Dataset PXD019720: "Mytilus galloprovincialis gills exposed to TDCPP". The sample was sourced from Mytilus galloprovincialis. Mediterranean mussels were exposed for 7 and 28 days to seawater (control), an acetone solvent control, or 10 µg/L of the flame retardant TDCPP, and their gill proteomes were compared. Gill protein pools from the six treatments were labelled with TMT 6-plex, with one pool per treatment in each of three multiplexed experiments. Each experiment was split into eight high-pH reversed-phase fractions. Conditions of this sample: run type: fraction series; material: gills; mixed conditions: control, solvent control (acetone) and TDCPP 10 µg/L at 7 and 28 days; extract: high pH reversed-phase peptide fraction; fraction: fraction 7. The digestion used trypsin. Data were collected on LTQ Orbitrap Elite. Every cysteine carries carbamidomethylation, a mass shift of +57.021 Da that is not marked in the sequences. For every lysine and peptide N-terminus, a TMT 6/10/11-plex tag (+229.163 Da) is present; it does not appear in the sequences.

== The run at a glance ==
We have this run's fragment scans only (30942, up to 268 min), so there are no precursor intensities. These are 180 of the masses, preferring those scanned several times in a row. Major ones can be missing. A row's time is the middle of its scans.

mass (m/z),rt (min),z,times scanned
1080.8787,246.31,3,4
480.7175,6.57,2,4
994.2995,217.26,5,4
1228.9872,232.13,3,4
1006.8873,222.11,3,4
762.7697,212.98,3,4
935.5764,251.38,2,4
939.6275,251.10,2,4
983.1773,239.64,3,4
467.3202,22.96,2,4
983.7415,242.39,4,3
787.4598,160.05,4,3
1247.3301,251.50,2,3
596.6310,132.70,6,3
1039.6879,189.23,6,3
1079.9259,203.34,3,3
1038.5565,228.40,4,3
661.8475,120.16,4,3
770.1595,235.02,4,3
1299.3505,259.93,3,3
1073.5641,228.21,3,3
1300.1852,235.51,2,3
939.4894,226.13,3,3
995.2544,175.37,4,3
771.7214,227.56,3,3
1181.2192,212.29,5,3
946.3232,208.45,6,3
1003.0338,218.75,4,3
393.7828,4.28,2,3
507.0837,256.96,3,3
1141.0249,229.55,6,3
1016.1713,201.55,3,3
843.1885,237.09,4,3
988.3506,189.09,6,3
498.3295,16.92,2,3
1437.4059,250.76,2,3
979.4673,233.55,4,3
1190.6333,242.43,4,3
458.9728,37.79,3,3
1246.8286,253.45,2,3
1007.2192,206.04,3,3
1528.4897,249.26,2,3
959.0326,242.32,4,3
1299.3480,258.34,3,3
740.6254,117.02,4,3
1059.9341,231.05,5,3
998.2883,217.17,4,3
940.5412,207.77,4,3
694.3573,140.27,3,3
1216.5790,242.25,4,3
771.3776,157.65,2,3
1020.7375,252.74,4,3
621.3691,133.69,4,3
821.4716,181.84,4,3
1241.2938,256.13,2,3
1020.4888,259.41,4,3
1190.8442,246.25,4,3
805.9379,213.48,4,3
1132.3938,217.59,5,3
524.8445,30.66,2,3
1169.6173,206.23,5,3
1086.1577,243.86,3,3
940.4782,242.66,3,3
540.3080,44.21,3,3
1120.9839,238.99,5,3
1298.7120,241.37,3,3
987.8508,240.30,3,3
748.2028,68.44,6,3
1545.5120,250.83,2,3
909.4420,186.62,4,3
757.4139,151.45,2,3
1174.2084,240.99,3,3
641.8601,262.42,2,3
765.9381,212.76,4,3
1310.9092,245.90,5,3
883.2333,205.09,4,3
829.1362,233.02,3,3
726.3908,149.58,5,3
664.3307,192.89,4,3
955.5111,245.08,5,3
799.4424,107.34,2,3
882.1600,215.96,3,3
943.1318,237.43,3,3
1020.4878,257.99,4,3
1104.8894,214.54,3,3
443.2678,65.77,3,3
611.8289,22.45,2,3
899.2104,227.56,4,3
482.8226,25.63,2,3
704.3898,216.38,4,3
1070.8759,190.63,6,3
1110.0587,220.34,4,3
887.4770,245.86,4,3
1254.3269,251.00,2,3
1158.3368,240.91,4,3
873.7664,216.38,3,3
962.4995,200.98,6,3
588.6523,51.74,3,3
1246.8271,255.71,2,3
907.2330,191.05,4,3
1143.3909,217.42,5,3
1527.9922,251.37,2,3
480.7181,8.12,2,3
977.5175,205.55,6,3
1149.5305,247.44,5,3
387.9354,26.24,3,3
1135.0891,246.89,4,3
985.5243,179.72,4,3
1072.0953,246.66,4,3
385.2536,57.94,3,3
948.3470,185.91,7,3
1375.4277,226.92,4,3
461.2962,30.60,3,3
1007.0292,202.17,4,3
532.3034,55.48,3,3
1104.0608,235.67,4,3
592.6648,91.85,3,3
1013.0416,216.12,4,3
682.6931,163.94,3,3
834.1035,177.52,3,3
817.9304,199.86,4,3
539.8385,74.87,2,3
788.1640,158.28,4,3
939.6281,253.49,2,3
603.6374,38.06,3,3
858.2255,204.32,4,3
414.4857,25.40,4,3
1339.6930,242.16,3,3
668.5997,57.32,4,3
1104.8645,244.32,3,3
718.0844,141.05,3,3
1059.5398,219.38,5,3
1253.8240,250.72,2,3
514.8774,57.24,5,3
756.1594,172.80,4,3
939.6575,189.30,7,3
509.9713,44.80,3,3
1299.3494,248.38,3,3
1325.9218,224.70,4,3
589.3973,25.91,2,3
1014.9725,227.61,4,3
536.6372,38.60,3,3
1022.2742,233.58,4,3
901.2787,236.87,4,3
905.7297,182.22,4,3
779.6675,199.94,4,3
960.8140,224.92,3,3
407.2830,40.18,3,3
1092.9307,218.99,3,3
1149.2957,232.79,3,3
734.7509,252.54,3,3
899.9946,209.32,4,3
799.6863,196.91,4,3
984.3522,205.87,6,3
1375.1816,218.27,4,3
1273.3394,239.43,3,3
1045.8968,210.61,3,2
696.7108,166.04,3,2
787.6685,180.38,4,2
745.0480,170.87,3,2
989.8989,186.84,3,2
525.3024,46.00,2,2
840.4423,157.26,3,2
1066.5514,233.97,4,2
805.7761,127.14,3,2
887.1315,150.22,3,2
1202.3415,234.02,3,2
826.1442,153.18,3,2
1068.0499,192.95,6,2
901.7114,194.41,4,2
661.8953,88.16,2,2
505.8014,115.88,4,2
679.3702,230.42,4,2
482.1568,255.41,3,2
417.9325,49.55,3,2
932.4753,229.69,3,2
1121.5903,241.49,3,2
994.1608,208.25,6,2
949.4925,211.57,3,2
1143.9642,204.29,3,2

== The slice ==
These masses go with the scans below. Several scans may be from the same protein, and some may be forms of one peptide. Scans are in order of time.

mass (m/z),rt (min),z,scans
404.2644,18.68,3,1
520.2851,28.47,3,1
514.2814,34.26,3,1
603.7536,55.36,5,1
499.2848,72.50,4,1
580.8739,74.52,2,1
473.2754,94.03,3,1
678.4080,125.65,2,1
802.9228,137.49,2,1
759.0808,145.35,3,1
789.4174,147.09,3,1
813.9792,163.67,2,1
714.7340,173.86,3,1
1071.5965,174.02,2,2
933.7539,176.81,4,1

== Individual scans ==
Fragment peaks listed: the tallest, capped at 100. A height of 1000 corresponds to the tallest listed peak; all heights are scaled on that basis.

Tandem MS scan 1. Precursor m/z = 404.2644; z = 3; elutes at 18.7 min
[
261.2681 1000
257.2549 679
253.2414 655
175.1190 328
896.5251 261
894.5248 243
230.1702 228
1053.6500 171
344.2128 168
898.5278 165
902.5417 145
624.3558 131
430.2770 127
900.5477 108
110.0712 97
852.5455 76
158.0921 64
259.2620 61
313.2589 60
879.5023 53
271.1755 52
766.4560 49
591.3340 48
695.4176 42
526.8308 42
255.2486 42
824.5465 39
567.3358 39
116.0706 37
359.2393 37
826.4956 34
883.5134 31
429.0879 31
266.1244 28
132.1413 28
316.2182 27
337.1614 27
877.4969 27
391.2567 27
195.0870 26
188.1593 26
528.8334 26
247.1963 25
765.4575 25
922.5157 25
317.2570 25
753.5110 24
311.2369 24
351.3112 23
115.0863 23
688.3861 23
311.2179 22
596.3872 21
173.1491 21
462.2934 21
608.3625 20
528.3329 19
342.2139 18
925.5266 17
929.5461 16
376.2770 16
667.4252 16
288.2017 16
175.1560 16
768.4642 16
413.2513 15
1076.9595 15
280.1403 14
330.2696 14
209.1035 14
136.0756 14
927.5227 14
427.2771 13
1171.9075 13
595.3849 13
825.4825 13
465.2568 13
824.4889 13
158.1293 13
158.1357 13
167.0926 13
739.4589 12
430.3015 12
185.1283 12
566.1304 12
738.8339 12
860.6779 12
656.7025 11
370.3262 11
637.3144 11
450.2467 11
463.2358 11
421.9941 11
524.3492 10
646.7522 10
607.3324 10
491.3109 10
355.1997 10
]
Leading candidate: KGHAAIR, 99%
From: Large ribosomal subunit protein uL18 (MGAL_10B016514, A0A8B6GGN9)
Fragment ions: y1 +R 175.1190; y2 +I 288.2017; y3 +A 359.2393; y4 +A 430.2770; y5 +H 567.3358; y6 +G 624.3558; b3(2+) +KGH 391.2567; b4 +A 852.5455; b5(2+) +A 462.2934; y1-NH3 158.0921; y2-NH3 271.1755; y3-NH3 342.2139; y4-NH3 413.2513; y6-NH3 607.3324; a3 753.5110; a4 824.5465; imm H 110.0712; cleaved tag 230.1702

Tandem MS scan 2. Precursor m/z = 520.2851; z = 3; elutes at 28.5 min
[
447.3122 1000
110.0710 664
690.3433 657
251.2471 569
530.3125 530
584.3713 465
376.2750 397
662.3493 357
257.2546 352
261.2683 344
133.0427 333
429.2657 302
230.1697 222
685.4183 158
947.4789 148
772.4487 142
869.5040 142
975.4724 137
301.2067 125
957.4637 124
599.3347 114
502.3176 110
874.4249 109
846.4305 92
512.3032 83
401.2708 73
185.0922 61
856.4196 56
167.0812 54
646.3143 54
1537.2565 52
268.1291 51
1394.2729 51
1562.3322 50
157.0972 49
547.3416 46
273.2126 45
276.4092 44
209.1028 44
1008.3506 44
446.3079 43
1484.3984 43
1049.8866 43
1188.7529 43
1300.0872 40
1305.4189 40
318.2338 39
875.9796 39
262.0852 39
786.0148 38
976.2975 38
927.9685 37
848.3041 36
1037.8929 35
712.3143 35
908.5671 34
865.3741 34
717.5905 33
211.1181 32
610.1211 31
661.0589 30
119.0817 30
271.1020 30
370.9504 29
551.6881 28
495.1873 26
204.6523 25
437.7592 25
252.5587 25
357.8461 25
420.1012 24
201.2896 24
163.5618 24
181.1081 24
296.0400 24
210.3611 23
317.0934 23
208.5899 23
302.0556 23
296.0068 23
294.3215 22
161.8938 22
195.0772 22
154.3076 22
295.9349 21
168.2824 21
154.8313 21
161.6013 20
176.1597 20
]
Leading candidate: AQTCPSTHAK, 99%
From: Uncharacterized protein (MGAL_10B077682, A0A8B6BZV6)
Fragment ions: y1 +K 376.2750; y2 +A 447.3122; y3 +H 584.3713; y4 +T 685.4183; y5 +S 772.4487; y6 +P 869.5040; b1 +A 301.2067; b2 +Q 429.2657; b3 +T 530.3125; b4 +C 690.3433; b6 +PS 874.4249; b7 +T 975.4724; b3-H2O 512.3032; b6-H2O 856.4196; b7-H2O 957.4637; a1 273.2126; a2 401.2708; a3 502.3176; a4 662.3493; a6 846.4305; a7 947.4789; int(PS-CO) 157.0972; int(PS-H2O) 167.0812; int(HA-CO) 181.1081; int(PS) 185.0922; int(HA) 209.1028; int(TC) 262.0852; imm H 110.0710; imm C(cam) 133.0427; cleaved tag 230.1697

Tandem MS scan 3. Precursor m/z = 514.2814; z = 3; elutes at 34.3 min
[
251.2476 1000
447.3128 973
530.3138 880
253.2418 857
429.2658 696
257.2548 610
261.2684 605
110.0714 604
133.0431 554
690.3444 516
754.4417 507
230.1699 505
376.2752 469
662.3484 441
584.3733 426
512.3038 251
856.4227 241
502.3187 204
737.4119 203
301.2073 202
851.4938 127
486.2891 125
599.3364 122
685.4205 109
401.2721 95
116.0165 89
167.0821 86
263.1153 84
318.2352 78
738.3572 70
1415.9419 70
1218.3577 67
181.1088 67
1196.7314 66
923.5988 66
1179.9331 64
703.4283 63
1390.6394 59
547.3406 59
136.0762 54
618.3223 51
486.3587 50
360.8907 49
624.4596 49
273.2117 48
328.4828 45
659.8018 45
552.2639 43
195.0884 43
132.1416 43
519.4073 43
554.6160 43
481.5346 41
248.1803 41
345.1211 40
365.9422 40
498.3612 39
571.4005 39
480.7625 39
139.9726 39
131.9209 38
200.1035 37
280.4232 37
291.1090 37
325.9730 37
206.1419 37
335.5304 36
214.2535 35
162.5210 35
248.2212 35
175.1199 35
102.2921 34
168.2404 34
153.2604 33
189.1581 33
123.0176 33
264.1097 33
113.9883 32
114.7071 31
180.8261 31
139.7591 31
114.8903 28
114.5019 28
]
Relative to scan 2, the neutral mass is about 18.01 Da lighter. Recurring here: scan 2's b1, b2, b3, b4, y1, y2, y3 and y4. Shifted by that mass: scan 2's b6 to 856.4227, y5 to 754.4417, y6 to 851.4938.
Leading candidate: AQTCPS(-18.01)THAK, 90%
From: Uncharacterized protein (MGAL_10B077682, A0A8B6BZV6)
Fragment ions: y1 +K 376.2752; y2 +A 447.3128; y3 +H 584.3733; y4 +T 685.4205; y5 +S(-18.01) 754.4417; y6 +P 851.4938; b1 +A 301.2073; b2 +Q 429.2658; b3 +T 530.3138; b4 +C 690.3444; b6 +PS(-18.01) 856.4227; y5-NH3 737.4119; b3-H2O 512.3038; a1 273.2117; a2 401.2721; a3 502.3187; a4 662.3484; int(PS(-18.01)) 167.0821; imm H 110.0714; imm C(cam) 133.0431; cleaved tag 230.1699

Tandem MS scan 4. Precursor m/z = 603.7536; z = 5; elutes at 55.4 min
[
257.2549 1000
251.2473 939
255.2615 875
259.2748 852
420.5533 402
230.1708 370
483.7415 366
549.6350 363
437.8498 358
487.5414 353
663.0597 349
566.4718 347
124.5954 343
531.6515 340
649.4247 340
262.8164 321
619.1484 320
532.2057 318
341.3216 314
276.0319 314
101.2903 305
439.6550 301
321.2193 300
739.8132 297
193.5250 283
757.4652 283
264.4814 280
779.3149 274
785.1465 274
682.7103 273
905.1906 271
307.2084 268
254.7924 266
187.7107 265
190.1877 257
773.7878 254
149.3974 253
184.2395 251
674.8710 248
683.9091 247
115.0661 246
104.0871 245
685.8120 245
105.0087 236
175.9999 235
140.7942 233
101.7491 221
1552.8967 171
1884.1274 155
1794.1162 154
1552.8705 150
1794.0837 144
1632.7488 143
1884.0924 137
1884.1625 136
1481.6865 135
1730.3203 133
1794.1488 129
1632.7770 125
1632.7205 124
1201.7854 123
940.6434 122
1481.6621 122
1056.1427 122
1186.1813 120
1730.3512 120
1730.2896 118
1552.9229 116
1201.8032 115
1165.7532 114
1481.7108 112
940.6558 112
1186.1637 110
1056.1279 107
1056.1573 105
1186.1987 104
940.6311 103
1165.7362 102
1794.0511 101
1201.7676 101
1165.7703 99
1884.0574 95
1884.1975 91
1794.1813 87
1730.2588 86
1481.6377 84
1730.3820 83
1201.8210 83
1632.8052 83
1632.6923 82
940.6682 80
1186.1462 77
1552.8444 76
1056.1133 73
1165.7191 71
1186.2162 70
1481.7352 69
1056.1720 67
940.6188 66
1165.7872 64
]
Leading candidate: no peptide assigned

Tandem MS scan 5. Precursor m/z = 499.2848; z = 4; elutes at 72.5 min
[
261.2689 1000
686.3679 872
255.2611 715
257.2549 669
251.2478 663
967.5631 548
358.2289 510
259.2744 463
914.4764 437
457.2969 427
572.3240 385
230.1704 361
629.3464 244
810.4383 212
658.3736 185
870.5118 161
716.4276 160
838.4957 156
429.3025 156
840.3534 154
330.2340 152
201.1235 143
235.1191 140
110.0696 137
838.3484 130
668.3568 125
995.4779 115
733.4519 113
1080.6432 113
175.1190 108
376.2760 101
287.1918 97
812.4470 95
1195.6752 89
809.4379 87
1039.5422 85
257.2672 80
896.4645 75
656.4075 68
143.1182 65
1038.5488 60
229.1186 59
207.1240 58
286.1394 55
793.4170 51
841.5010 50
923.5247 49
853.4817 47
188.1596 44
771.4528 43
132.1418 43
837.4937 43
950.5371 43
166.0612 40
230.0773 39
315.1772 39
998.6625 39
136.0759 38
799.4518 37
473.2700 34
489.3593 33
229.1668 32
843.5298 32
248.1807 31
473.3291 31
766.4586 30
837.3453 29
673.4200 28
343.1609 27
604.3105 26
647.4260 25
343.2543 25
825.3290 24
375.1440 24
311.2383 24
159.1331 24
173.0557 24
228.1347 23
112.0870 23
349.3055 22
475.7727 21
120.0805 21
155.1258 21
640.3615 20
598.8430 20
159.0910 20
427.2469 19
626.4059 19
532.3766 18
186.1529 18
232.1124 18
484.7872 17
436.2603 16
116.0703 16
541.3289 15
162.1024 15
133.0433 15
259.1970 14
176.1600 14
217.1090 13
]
Leading candidate: GAVDGGLDIPHSNKR, 99%
From: Large ribosomal subunit protein uL18 (MGAL_10B016514, A0A8B6GGN9)
Fragment ions: y1 +R 175.1190; y2 +K 532.3766; y4 +SN 733.4519; y5 +H 870.5118; y6 +P 967.5631; y7 +I 1080.6432; y8 +D 1195.6752; b1 +G 287.1918; b2 +A 358.2289; b3 +V 457.2969; b4 +D 572.3240; b5 +G 629.3464; b6 +G 686.3679; b7 +L 799.4518; b8 +D 914.4764; y4-NH3 716.4276; y5-NH3 853.4817; y5-NH3(2+) 427.2469; y6-NH3 950.5371; y6-NH3(2+) 475.7727; y13-NH3(2+) 810.4383; b6-H2O 668.3568; b8-H2O 896.4645; a1 259.1970; a2 330.2340; a3 429.3025; a6 658.3736; a7 771.4528; int(DG) 173.0557; int(LD-CO) 201.1235; int(PH-CO) 207.1240; int(GGL) 228.1347; int(LD) 229.1186; int(DGG) 230.0773; int(PH) 235.1191; int(AVD) 286.1394; int(AVDG) 343.1609; imm H 110.0696; imm R-NH3 112.0870; cleaved tag 230.1704

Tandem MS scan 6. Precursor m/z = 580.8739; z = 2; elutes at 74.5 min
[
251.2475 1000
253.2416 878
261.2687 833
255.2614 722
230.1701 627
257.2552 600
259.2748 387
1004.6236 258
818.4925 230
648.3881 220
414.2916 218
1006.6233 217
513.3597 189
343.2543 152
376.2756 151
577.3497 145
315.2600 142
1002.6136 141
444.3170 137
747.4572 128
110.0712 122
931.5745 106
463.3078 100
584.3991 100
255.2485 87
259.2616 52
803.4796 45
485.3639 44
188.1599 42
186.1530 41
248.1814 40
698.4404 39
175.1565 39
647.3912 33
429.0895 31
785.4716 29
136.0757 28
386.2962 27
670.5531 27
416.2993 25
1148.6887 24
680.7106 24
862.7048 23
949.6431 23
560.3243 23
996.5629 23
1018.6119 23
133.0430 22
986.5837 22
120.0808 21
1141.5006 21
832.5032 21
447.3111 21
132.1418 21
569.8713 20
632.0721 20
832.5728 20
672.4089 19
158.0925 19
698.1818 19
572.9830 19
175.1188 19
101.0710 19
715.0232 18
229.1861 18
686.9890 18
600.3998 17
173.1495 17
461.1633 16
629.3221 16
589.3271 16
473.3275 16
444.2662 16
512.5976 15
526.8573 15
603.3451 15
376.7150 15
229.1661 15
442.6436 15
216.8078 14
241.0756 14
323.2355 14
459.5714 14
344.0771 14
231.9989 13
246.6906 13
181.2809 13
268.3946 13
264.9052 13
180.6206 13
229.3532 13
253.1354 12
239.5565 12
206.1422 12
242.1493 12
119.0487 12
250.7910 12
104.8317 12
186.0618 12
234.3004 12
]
Leading candidate: LAVANSK, 99%
From: Basal body-orientation factor 1 (MGAL_10B061481, A0A8B6CBQ6)
Fragment ions: y1 +K 376.2756; y2 +S 463.3078; y3 +N 577.3497; y4 +A 648.3881; y5 +V 747.4572; y6 +A 818.4925; b1 +L 343.2543; b2 +A 414.2916; b3 +V 513.3597; b4 +A 584.3991; b5 +N 698.4404; b6 +S 785.4716; y3-NH3 560.3243; a1 315.2600; a2 386.2962; a3 485.3639; int(AVA) 242.1493; cleaved tag 230.1701

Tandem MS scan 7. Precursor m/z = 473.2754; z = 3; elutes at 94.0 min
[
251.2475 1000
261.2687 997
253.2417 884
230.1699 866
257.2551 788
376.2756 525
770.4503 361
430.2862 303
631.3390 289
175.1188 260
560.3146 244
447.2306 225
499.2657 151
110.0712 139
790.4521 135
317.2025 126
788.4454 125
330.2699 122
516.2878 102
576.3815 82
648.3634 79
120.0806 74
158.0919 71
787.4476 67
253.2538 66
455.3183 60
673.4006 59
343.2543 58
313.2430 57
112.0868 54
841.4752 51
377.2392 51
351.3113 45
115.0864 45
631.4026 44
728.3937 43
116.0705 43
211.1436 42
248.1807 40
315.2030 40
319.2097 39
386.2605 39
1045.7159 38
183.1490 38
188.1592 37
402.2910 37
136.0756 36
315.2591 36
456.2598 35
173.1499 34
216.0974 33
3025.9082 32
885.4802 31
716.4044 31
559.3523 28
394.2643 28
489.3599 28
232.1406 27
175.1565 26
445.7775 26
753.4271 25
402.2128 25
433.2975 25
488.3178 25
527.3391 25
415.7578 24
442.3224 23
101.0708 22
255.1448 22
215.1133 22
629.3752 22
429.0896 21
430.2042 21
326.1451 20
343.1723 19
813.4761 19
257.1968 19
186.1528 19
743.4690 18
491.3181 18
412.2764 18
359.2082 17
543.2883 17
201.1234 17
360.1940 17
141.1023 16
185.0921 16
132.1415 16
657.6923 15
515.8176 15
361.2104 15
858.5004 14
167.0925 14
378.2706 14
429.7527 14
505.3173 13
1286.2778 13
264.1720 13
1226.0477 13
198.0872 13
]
Leading candidate: FRDPLLSQGR, 99%
From: Uncharacterized protein (MGAL_10B050005, A0A8B6CL77)
Fragment ions: y1 +R 175.1188; y2 +G 232.1406; y3 +Q 360.1940; y4 +S 447.2306; y5 +L 560.3146; y6 +L 673.4006; y7 +P 770.4503; y8 +D 885.4802; b1 +F 377.2392; b3 +RD 648.3634; b5 +PL 858.5004; b5(2+) 429.7527; y1-NH3 158.0919; y2-NH3 215.1133; y3-NH3 343.1723; y4-NH3 430.2042; y5-NH3 543.2883; y7-NH3 753.4271; b3-NH3 631.3390; b4-NH3 728.3937; b5-NH3 841.4752; imm Q 101.0708; imm R-NH3 112.0868; imm F 120.0806; cleaved tag 230.1699

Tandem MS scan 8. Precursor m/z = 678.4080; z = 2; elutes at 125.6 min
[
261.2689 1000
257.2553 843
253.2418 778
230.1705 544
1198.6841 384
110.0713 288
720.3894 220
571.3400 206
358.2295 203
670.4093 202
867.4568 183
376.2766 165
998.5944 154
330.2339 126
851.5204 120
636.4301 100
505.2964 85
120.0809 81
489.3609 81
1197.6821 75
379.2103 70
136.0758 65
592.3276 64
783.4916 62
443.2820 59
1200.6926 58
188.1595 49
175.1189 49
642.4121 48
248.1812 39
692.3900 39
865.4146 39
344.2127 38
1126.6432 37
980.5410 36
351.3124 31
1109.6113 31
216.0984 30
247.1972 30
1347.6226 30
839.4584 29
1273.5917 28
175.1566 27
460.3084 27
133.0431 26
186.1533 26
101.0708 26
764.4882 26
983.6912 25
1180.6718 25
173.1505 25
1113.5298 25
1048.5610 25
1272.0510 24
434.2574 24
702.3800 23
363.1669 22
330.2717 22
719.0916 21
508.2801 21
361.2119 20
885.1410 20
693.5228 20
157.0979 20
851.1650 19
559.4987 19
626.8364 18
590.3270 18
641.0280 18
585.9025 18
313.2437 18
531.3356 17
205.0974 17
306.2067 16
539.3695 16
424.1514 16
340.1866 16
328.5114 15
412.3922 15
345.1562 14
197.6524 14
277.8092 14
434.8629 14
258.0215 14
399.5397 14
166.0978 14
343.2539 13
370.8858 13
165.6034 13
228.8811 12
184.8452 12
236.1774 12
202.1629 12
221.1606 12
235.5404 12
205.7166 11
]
Leading candidate: QFSQFIK, 99%
From: Large ribosomal subunit protein uL18 (MGAL_10B016514, A0A8B6GGN9)
Fragment ions: y1 +K 376.2766; y2 +I 489.3609; y3 +F 636.4301; y4 +Q 764.4882; y5 +S 851.5204; y6 +F 998.5944; b1 +Q 358.2295; b2 +F 505.2964; b3 +S 592.3276; b4 +Q 720.3894; b5 +F 867.4568; b6 +I 980.5410; b4-H2O 702.3800; a1 330.2339; a4 692.3900; a5 839.4584; int(FSQ-H2O) 345.1562; int(FSQ) 363.1669; imm Q 101.0708; imm F 120.0809; cleaved tag 230.1705

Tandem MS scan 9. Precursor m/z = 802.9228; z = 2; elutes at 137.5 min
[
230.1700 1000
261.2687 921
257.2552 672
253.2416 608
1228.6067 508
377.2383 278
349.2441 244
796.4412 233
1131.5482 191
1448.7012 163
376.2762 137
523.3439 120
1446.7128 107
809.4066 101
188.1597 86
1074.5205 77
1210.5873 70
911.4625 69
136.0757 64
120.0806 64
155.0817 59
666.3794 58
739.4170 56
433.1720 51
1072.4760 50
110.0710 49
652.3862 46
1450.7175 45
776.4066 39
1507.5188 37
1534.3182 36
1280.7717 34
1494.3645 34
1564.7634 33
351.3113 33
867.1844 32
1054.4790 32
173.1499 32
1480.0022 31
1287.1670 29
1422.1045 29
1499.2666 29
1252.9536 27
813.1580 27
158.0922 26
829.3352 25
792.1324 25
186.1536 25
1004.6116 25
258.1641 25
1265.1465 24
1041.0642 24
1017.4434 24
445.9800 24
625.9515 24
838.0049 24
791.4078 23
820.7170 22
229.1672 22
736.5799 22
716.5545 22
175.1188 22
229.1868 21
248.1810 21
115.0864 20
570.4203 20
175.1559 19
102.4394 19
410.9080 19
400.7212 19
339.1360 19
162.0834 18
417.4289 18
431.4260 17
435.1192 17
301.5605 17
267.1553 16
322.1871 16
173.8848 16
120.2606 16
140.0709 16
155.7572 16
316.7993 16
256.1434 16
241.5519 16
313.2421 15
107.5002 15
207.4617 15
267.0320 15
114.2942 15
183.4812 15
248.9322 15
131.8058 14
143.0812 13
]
Leading candidate: FPGYDGSEFK, 99%
From: Large ribosomal subunit protein uL18 (MGAL_10B016514, A0A8B6GGN9)
Fragment ions: y1 +K 376.2762; y2 +F 523.3439; y3 +E 652.3862; y4 +S 739.4170; y5 +G 796.4412; y6 +D 911.4625; y7 +Y 1074.5205; y8 +G 1131.5482; y9 +P 1228.6067; b1 +F 377.2383; b5 809.4066; y9-H2O 1210.5873; a1 349.2441; int(PGYD) 433.1720; imm F 120.0806; imm Y 136.0757; cleaved tag 230.1700

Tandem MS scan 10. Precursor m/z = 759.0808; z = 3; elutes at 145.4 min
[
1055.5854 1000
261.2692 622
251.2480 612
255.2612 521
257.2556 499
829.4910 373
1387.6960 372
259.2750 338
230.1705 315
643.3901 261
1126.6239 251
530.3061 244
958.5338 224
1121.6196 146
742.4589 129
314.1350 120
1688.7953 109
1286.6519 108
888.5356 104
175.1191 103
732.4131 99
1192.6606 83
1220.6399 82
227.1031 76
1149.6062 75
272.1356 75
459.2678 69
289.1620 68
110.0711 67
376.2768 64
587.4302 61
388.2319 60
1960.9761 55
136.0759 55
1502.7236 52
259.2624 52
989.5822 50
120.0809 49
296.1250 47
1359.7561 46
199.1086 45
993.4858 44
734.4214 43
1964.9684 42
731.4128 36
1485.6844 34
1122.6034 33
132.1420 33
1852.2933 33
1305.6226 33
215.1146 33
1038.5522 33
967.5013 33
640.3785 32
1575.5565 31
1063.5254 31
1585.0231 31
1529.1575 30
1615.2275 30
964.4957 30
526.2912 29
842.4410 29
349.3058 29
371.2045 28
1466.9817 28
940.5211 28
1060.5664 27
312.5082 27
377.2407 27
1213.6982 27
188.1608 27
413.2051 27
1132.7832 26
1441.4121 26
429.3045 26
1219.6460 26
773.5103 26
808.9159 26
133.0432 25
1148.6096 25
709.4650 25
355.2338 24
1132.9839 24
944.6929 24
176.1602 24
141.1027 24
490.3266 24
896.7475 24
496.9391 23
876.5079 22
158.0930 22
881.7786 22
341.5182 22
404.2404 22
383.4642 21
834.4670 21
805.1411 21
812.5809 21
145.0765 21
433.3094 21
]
Leading candidate: KWDTCAPESVLAAVGGR, 99%
From: 3'(2'),5'-bisphosphate nucleotidase 1 (MGAL_10B044150, A0A8B6HIA5)
Fragment ions: y1 +R 175.1191; y3 +GG 289.1620; y4 +V 388.2319; y5 +A 459.2678; y6 +A 530.3061; y7 +L 643.3901; y8 +V 742.4589; y9 +S 829.4910; y10 +E 958.5338; y11 +P 1055.5854; y12 +A 1126.6239; y13 +C 1286.6519; y14 +T 1387.6960; y15 +D 1502.7236; y16 +W 1688.7953; b1 +K 587.4302; b2 +W 773.5103; b3 +D 888.5356; b4 +T 989.5822; b5 +C 1149.6062; b6 +A 1220.6399; y1-NH3 158.0930; y2-NH3 215.1146; y3-NH3 272.1356; y4-NH3 371.2045; y10-H2O 940.5211; y11-NH3 1038.5522; a5 1121.6196; a6 1192.6606; int(PE-CO) 199.1086; int(PE) 227.1031; int(PES-H2O) 296.1250; int(PES) 314.1350; int(VLAA) 355.2338; int(PESV) 413.2051; int(PESVL) 526.2912; imm C(cam) 133.0432; cleaved tag 230.1705

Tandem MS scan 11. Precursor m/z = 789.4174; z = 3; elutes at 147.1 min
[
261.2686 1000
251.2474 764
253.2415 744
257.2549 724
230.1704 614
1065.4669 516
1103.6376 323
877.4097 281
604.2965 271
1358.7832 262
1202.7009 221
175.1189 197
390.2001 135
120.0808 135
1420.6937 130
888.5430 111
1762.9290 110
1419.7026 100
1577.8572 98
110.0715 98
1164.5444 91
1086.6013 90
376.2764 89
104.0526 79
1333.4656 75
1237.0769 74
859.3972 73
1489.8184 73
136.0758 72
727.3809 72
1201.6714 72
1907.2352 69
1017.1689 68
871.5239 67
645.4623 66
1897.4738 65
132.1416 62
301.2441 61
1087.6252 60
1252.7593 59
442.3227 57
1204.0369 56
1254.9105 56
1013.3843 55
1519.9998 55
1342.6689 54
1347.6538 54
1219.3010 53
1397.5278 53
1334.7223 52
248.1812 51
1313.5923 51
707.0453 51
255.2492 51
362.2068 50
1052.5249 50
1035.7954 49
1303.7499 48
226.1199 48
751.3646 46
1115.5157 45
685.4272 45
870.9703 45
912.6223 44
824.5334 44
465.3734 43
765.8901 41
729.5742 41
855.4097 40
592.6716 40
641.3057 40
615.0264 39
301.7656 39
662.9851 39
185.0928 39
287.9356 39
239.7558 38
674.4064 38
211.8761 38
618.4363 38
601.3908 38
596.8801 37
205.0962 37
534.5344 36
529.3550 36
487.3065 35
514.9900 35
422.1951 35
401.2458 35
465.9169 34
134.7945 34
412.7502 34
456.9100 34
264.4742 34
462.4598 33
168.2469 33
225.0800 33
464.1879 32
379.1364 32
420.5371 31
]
Leading candidate: CVDWSMGVVSQGADKLR, 99%
From: Staphylococcal nuclease domain-containing protein 1 (MGAL_10B092222A, A0A8B6CGD1)
Fragment ions: y1 +R 175.1189; y3 +KL 645.4623; y6 +GAD 888.5430; y8 +SQ 1103.6376; y9 +V 1202.7009; y11 +GV 1358.7832; y12 +M 1489.8184; y14 +WS 1762.9290; b1 +C 390.2001; b3 +VD 604.2965; b5 +WS 877.4097; b7 +MG 1065.4669; b8 +V 1164.5444; y6-NH3 871.5239; y8-NH3 1086.6013; b5-H2O 859.3972; a1 362.2068; imm M 104.0526; cleaved tag 230.1704

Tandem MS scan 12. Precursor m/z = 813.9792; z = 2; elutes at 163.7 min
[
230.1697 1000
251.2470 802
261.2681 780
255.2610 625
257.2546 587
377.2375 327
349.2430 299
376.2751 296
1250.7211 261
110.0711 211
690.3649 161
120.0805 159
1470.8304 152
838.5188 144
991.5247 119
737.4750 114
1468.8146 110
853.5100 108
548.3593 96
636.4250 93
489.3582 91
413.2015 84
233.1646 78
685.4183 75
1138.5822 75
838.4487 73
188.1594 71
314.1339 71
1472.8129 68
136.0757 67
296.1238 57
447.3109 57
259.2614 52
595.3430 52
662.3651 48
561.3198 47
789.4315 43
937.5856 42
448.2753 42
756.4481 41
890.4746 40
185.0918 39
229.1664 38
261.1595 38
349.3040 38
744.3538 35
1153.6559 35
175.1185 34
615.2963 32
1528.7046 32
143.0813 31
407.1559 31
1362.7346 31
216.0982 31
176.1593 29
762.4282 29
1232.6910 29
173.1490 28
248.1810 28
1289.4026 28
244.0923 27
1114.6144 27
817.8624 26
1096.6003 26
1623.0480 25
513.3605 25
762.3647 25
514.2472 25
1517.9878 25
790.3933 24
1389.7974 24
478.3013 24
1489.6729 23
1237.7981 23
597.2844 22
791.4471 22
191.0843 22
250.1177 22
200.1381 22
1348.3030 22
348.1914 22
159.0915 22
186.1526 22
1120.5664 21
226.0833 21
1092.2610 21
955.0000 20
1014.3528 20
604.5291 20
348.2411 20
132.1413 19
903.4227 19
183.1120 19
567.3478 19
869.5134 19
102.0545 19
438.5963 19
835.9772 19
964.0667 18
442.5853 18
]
Leading candidate: FPSEVTTFIK, 99%
From: Transportin-1 (MGAL_10B025294, A0A8B6FZN2)
Fragment ions: y1 +K 376.2751; y2 +I 489.3582; y3 +F 636.4250; y4 +T 737.4750; y5 +T 838.5188; y6 +V 937.5856; y8 +SE 1153.6559; y9 +P 1250.7211; b1 +F 377.2375; b3 +PS 561.3198; b4 +E 690.3649; b5 +V 789.4315; b6 +T 890.4746; b7 +T 991.5247; b8 +F 1138.5822; y9-H2O 1232.6910; b8-H2O 1120.5664; a1 349.2430; a4 662.3651; int(PSE-H2O) 296.1238; int(PSE) 314.1339; int(PSEV) 413.2015; int(PSEVT) 514.2472; int(PSEVTT) 615.2963; imm E 102.0545; imm F 120.0805; cleaved tag 230.1697

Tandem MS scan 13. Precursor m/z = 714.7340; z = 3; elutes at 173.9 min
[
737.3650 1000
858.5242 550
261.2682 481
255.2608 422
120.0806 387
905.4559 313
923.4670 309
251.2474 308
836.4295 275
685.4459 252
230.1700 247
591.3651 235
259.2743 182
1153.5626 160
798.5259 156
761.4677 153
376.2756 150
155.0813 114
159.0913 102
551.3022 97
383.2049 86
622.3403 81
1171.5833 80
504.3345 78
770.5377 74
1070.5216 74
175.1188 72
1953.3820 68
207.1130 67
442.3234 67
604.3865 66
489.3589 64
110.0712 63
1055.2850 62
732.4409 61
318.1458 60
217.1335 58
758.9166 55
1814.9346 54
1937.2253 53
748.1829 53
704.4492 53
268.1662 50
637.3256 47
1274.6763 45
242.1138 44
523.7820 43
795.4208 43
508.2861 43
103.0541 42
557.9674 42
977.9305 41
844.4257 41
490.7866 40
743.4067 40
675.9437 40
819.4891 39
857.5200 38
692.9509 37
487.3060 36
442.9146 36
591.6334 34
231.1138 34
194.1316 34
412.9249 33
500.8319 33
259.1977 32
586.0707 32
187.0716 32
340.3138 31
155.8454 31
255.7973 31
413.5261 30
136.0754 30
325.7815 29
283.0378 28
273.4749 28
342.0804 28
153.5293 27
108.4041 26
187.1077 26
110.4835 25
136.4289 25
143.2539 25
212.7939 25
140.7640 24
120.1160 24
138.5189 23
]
Leading candidate: GTYADVSFTLPGLSQK, 99%
From: Tyrosine-protein kinase ephrin type A/B receptor-like domain-containing protein (MGAL_10B092396B, A0A8B6CB28)
Fragment ions: y1 +K 376.2756; y2 +Q 504.3345; y3 +S 591.3651; y4 +L 704.4492; y5 +G 761.4677; y6 +P 858.5242; b3 +GTY 551.3022; b4 +A 622.3403; b5 +D 737.3650; b6 +V 836.4295; b7 +S 923.4670; b9 +FT 1171.5833; y2-NH3 487.3060; b7-H2O 905.4559; b9-H2O 1153.5626; a1 259.1977; int(PG) 155.0813; int(AD) 187.0716; int(VS) 187.1077; int(LPG) 268.1662; imm F 120.0806; imm Y 136.0754; cleaved tag 230.1700
Probable second peptide in the scan: VLVSGLPPSGSWQDLK/3 at m/z 714.42, with b2 442.3234; y2 489.3589; y3 604.3865; b5 685.4459; y4 732.4409; b6 798.5259

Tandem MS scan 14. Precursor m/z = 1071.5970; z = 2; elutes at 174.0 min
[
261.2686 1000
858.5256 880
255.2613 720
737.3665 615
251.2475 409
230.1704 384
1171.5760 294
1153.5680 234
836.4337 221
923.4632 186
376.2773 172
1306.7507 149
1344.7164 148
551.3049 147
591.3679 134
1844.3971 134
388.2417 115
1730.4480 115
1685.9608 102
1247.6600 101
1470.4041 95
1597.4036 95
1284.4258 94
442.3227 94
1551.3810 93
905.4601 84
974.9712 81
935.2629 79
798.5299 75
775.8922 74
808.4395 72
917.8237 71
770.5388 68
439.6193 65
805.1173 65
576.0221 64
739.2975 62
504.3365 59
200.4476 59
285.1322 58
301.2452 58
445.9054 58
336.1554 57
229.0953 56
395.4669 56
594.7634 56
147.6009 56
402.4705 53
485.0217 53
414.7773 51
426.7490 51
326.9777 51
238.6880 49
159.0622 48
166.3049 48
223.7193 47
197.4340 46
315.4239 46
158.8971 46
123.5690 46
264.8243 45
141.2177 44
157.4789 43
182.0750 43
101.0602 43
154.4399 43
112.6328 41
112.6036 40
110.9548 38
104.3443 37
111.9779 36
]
Same neutral mass as scan 13, at another charge and at about the same time. Recurring here: that scan's b5, b6, b7, b9, y1, y2, y3 and y6.
Leading candidate: GTYADVSFTLPGLSQK, 99%
From: Tyrosine-protein kinase ephrin type A/B receptor-like domain-containing protein (MGAL_10B092396B, A0A8B6CB28)
Fragment ions: y1 +K 376.2773; y2 +Q 504.3365; y3 +S 591.3679; y6 +PGL 858.5256; y10 1306.7507; b2 +GT 388.2417; b3 +Y 551.3049; b5 +AD 737.3665; b6 +V 836.4337; b7 +S 923.4632; b9 +FT 1171.5760; b7-H2O 905.4601; b9-H2O 1153.5680; a6 808.4395; int(TYA) 336.1554; cleaved tag 230.1704

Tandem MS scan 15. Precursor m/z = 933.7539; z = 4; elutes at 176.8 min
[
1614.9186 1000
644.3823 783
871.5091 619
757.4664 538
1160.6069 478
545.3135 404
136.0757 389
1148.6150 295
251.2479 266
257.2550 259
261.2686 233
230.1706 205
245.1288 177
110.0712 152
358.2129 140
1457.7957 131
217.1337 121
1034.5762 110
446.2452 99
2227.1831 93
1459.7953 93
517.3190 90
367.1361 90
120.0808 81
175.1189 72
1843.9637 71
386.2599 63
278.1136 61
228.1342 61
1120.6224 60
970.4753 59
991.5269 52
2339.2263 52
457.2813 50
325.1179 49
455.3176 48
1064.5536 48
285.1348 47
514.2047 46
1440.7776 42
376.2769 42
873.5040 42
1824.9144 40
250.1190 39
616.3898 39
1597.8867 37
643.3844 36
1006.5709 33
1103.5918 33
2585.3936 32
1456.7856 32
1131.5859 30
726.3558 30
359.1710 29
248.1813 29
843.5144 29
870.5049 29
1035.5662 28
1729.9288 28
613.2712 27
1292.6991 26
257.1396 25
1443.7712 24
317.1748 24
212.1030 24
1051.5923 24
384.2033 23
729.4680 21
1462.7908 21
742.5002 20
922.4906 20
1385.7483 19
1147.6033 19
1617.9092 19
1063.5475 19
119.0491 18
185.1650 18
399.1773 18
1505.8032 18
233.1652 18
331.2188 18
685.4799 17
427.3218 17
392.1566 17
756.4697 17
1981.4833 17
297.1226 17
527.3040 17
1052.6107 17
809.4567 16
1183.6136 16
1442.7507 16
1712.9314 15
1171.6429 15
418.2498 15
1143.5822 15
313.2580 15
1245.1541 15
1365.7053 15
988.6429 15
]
Leading candidate: ESVVLNYNPFIVFHNDPKPEYQNQLLR, 99%
From: Carnitine O-palmitoyltransferase 2 (MGAL_10B052332, A0A8B6EIF1)
Fragment ions: y1 +R 175.1189; y5 643.3844; y8 +EYQ 1063.5475; y9 +P 1160.6069; y11 +PK 1614.9186; y13(2+) +ND 922.4906; y15(2+) +FH 1064.5536; y16 +V 2227.1831; y19(2+) +PFI 1292.6991; b2 +ES 446.2452; b3 +V 545.3135; b4 +V 644.3823; b5 +L 757.4664; b6 +N 871.5091; b7 +Y 1034.5762; b8 +N 1148.6150; y9-NH3 1143.5822; y11-NH3 1597.8867; y12-NH3 1712.9314; b3-H2O 527.3040; b8-NH3 1131.5859; a1 331.2188; a2 418.2498; a3 517.3190; a4 616.3898; a5 729.4680; a6 843.5144; a7 1006.5709; a8 1120.6224; int(NP) 212.1030; int(PF-CO) 217.1337; int(LN) 228.1342; int(PF) 245.1288; int(NY-CO) 250.1190; int(FH-CO) 257.1396; int(NY) 278.1136; int(FH) 285.1348; int(PFI) 358.2129; int(NPF) 359.1710; int(HND) 367.1361; int(VFH) 384.2033; int(NYN) 392.1566; int(FHN) 399.1773; int(PK-CO) 427.3218; int(PK) 455.3176; int(PFIV) 457.2813; int(FHND) 514.2047; imm H 110.0712; imm F 120.0808; imm Y 136.0757; cleaved tag 230.1706

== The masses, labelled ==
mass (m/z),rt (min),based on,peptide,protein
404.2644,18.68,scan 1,KGHAAIR,Large ribosomal subunit protein uL18 (A0A8B6GGN9)
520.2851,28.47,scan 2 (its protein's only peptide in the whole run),AQTCPSTHAK,Uncharacterized protein (A0A8B6BZV6) (rests on one peptide)
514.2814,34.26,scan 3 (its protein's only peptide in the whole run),AQTCPS(-18.01)THAK,Uncharacterized protein (A0A8B6BZV6) (rests on one peptide)
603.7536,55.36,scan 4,unlabelled,-
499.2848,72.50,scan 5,GAVDGGLDIPHSNKR,Large ribosomal subunit protein uL18 (A0A8B6GGN9)
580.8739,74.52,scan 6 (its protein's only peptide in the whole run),LAVANSK,Basal body-orientation factor 1 (A0A8B6CBQ6) (rests on one peptide)
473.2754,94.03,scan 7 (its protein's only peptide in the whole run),FRDPLLSQGR,Uncharacterized protein (A0A8B6CL77) (rests on one peptide)
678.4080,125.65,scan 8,QFSQFIK,Large ribosomal subunit protein uL18 (A0A8B6GGN9)
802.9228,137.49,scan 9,FPGYDGSEFK,Large ribosomal subunit protein uL18 (A0A8B6GGN9)
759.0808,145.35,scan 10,KWDTCAPESVLAAVGGR,"3'(2'),5'-bisphosphate nucleotidase 1 (A0A8B6HIA5)"
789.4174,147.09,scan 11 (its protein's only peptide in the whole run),CVDWSMGVVSQGADKLR,Staphylococcal nuclease domain-containing protein 1 (A0A8B6CGD1) (rests on one peptide)
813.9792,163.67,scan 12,FPSEVTTFIK,Transportin-1 (A0A8B6FZN2)
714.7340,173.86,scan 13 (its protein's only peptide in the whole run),GTYADVSFTLPGLSQK,Tyrosine-protein kinase ephrin type A/B receptor-like domain-containing protein (A0A8B6CB28) (rests on one peptide)
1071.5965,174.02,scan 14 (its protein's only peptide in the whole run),GTYADVSFTLPGLSQK,Tyrosine-protein kinase ephrin type A/B receptor-like domain-containing protein (A0A8B6CB28) (rests on one peptide)
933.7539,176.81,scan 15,ESVVLNYNPFIVFHNDPKPEYQNQLLR,Carnitine O-palmitoyltransferase 2 (A0A8B6EIF1)

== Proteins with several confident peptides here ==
- Scans 1, 5, 8 and 9: 4 peptides of Large ribosomal subunit protein uL18 (MGAL_10B016514, A0A8B6GGN9). These scans cover residues 165-189, 220-226 and 240-246 of its 293 residues.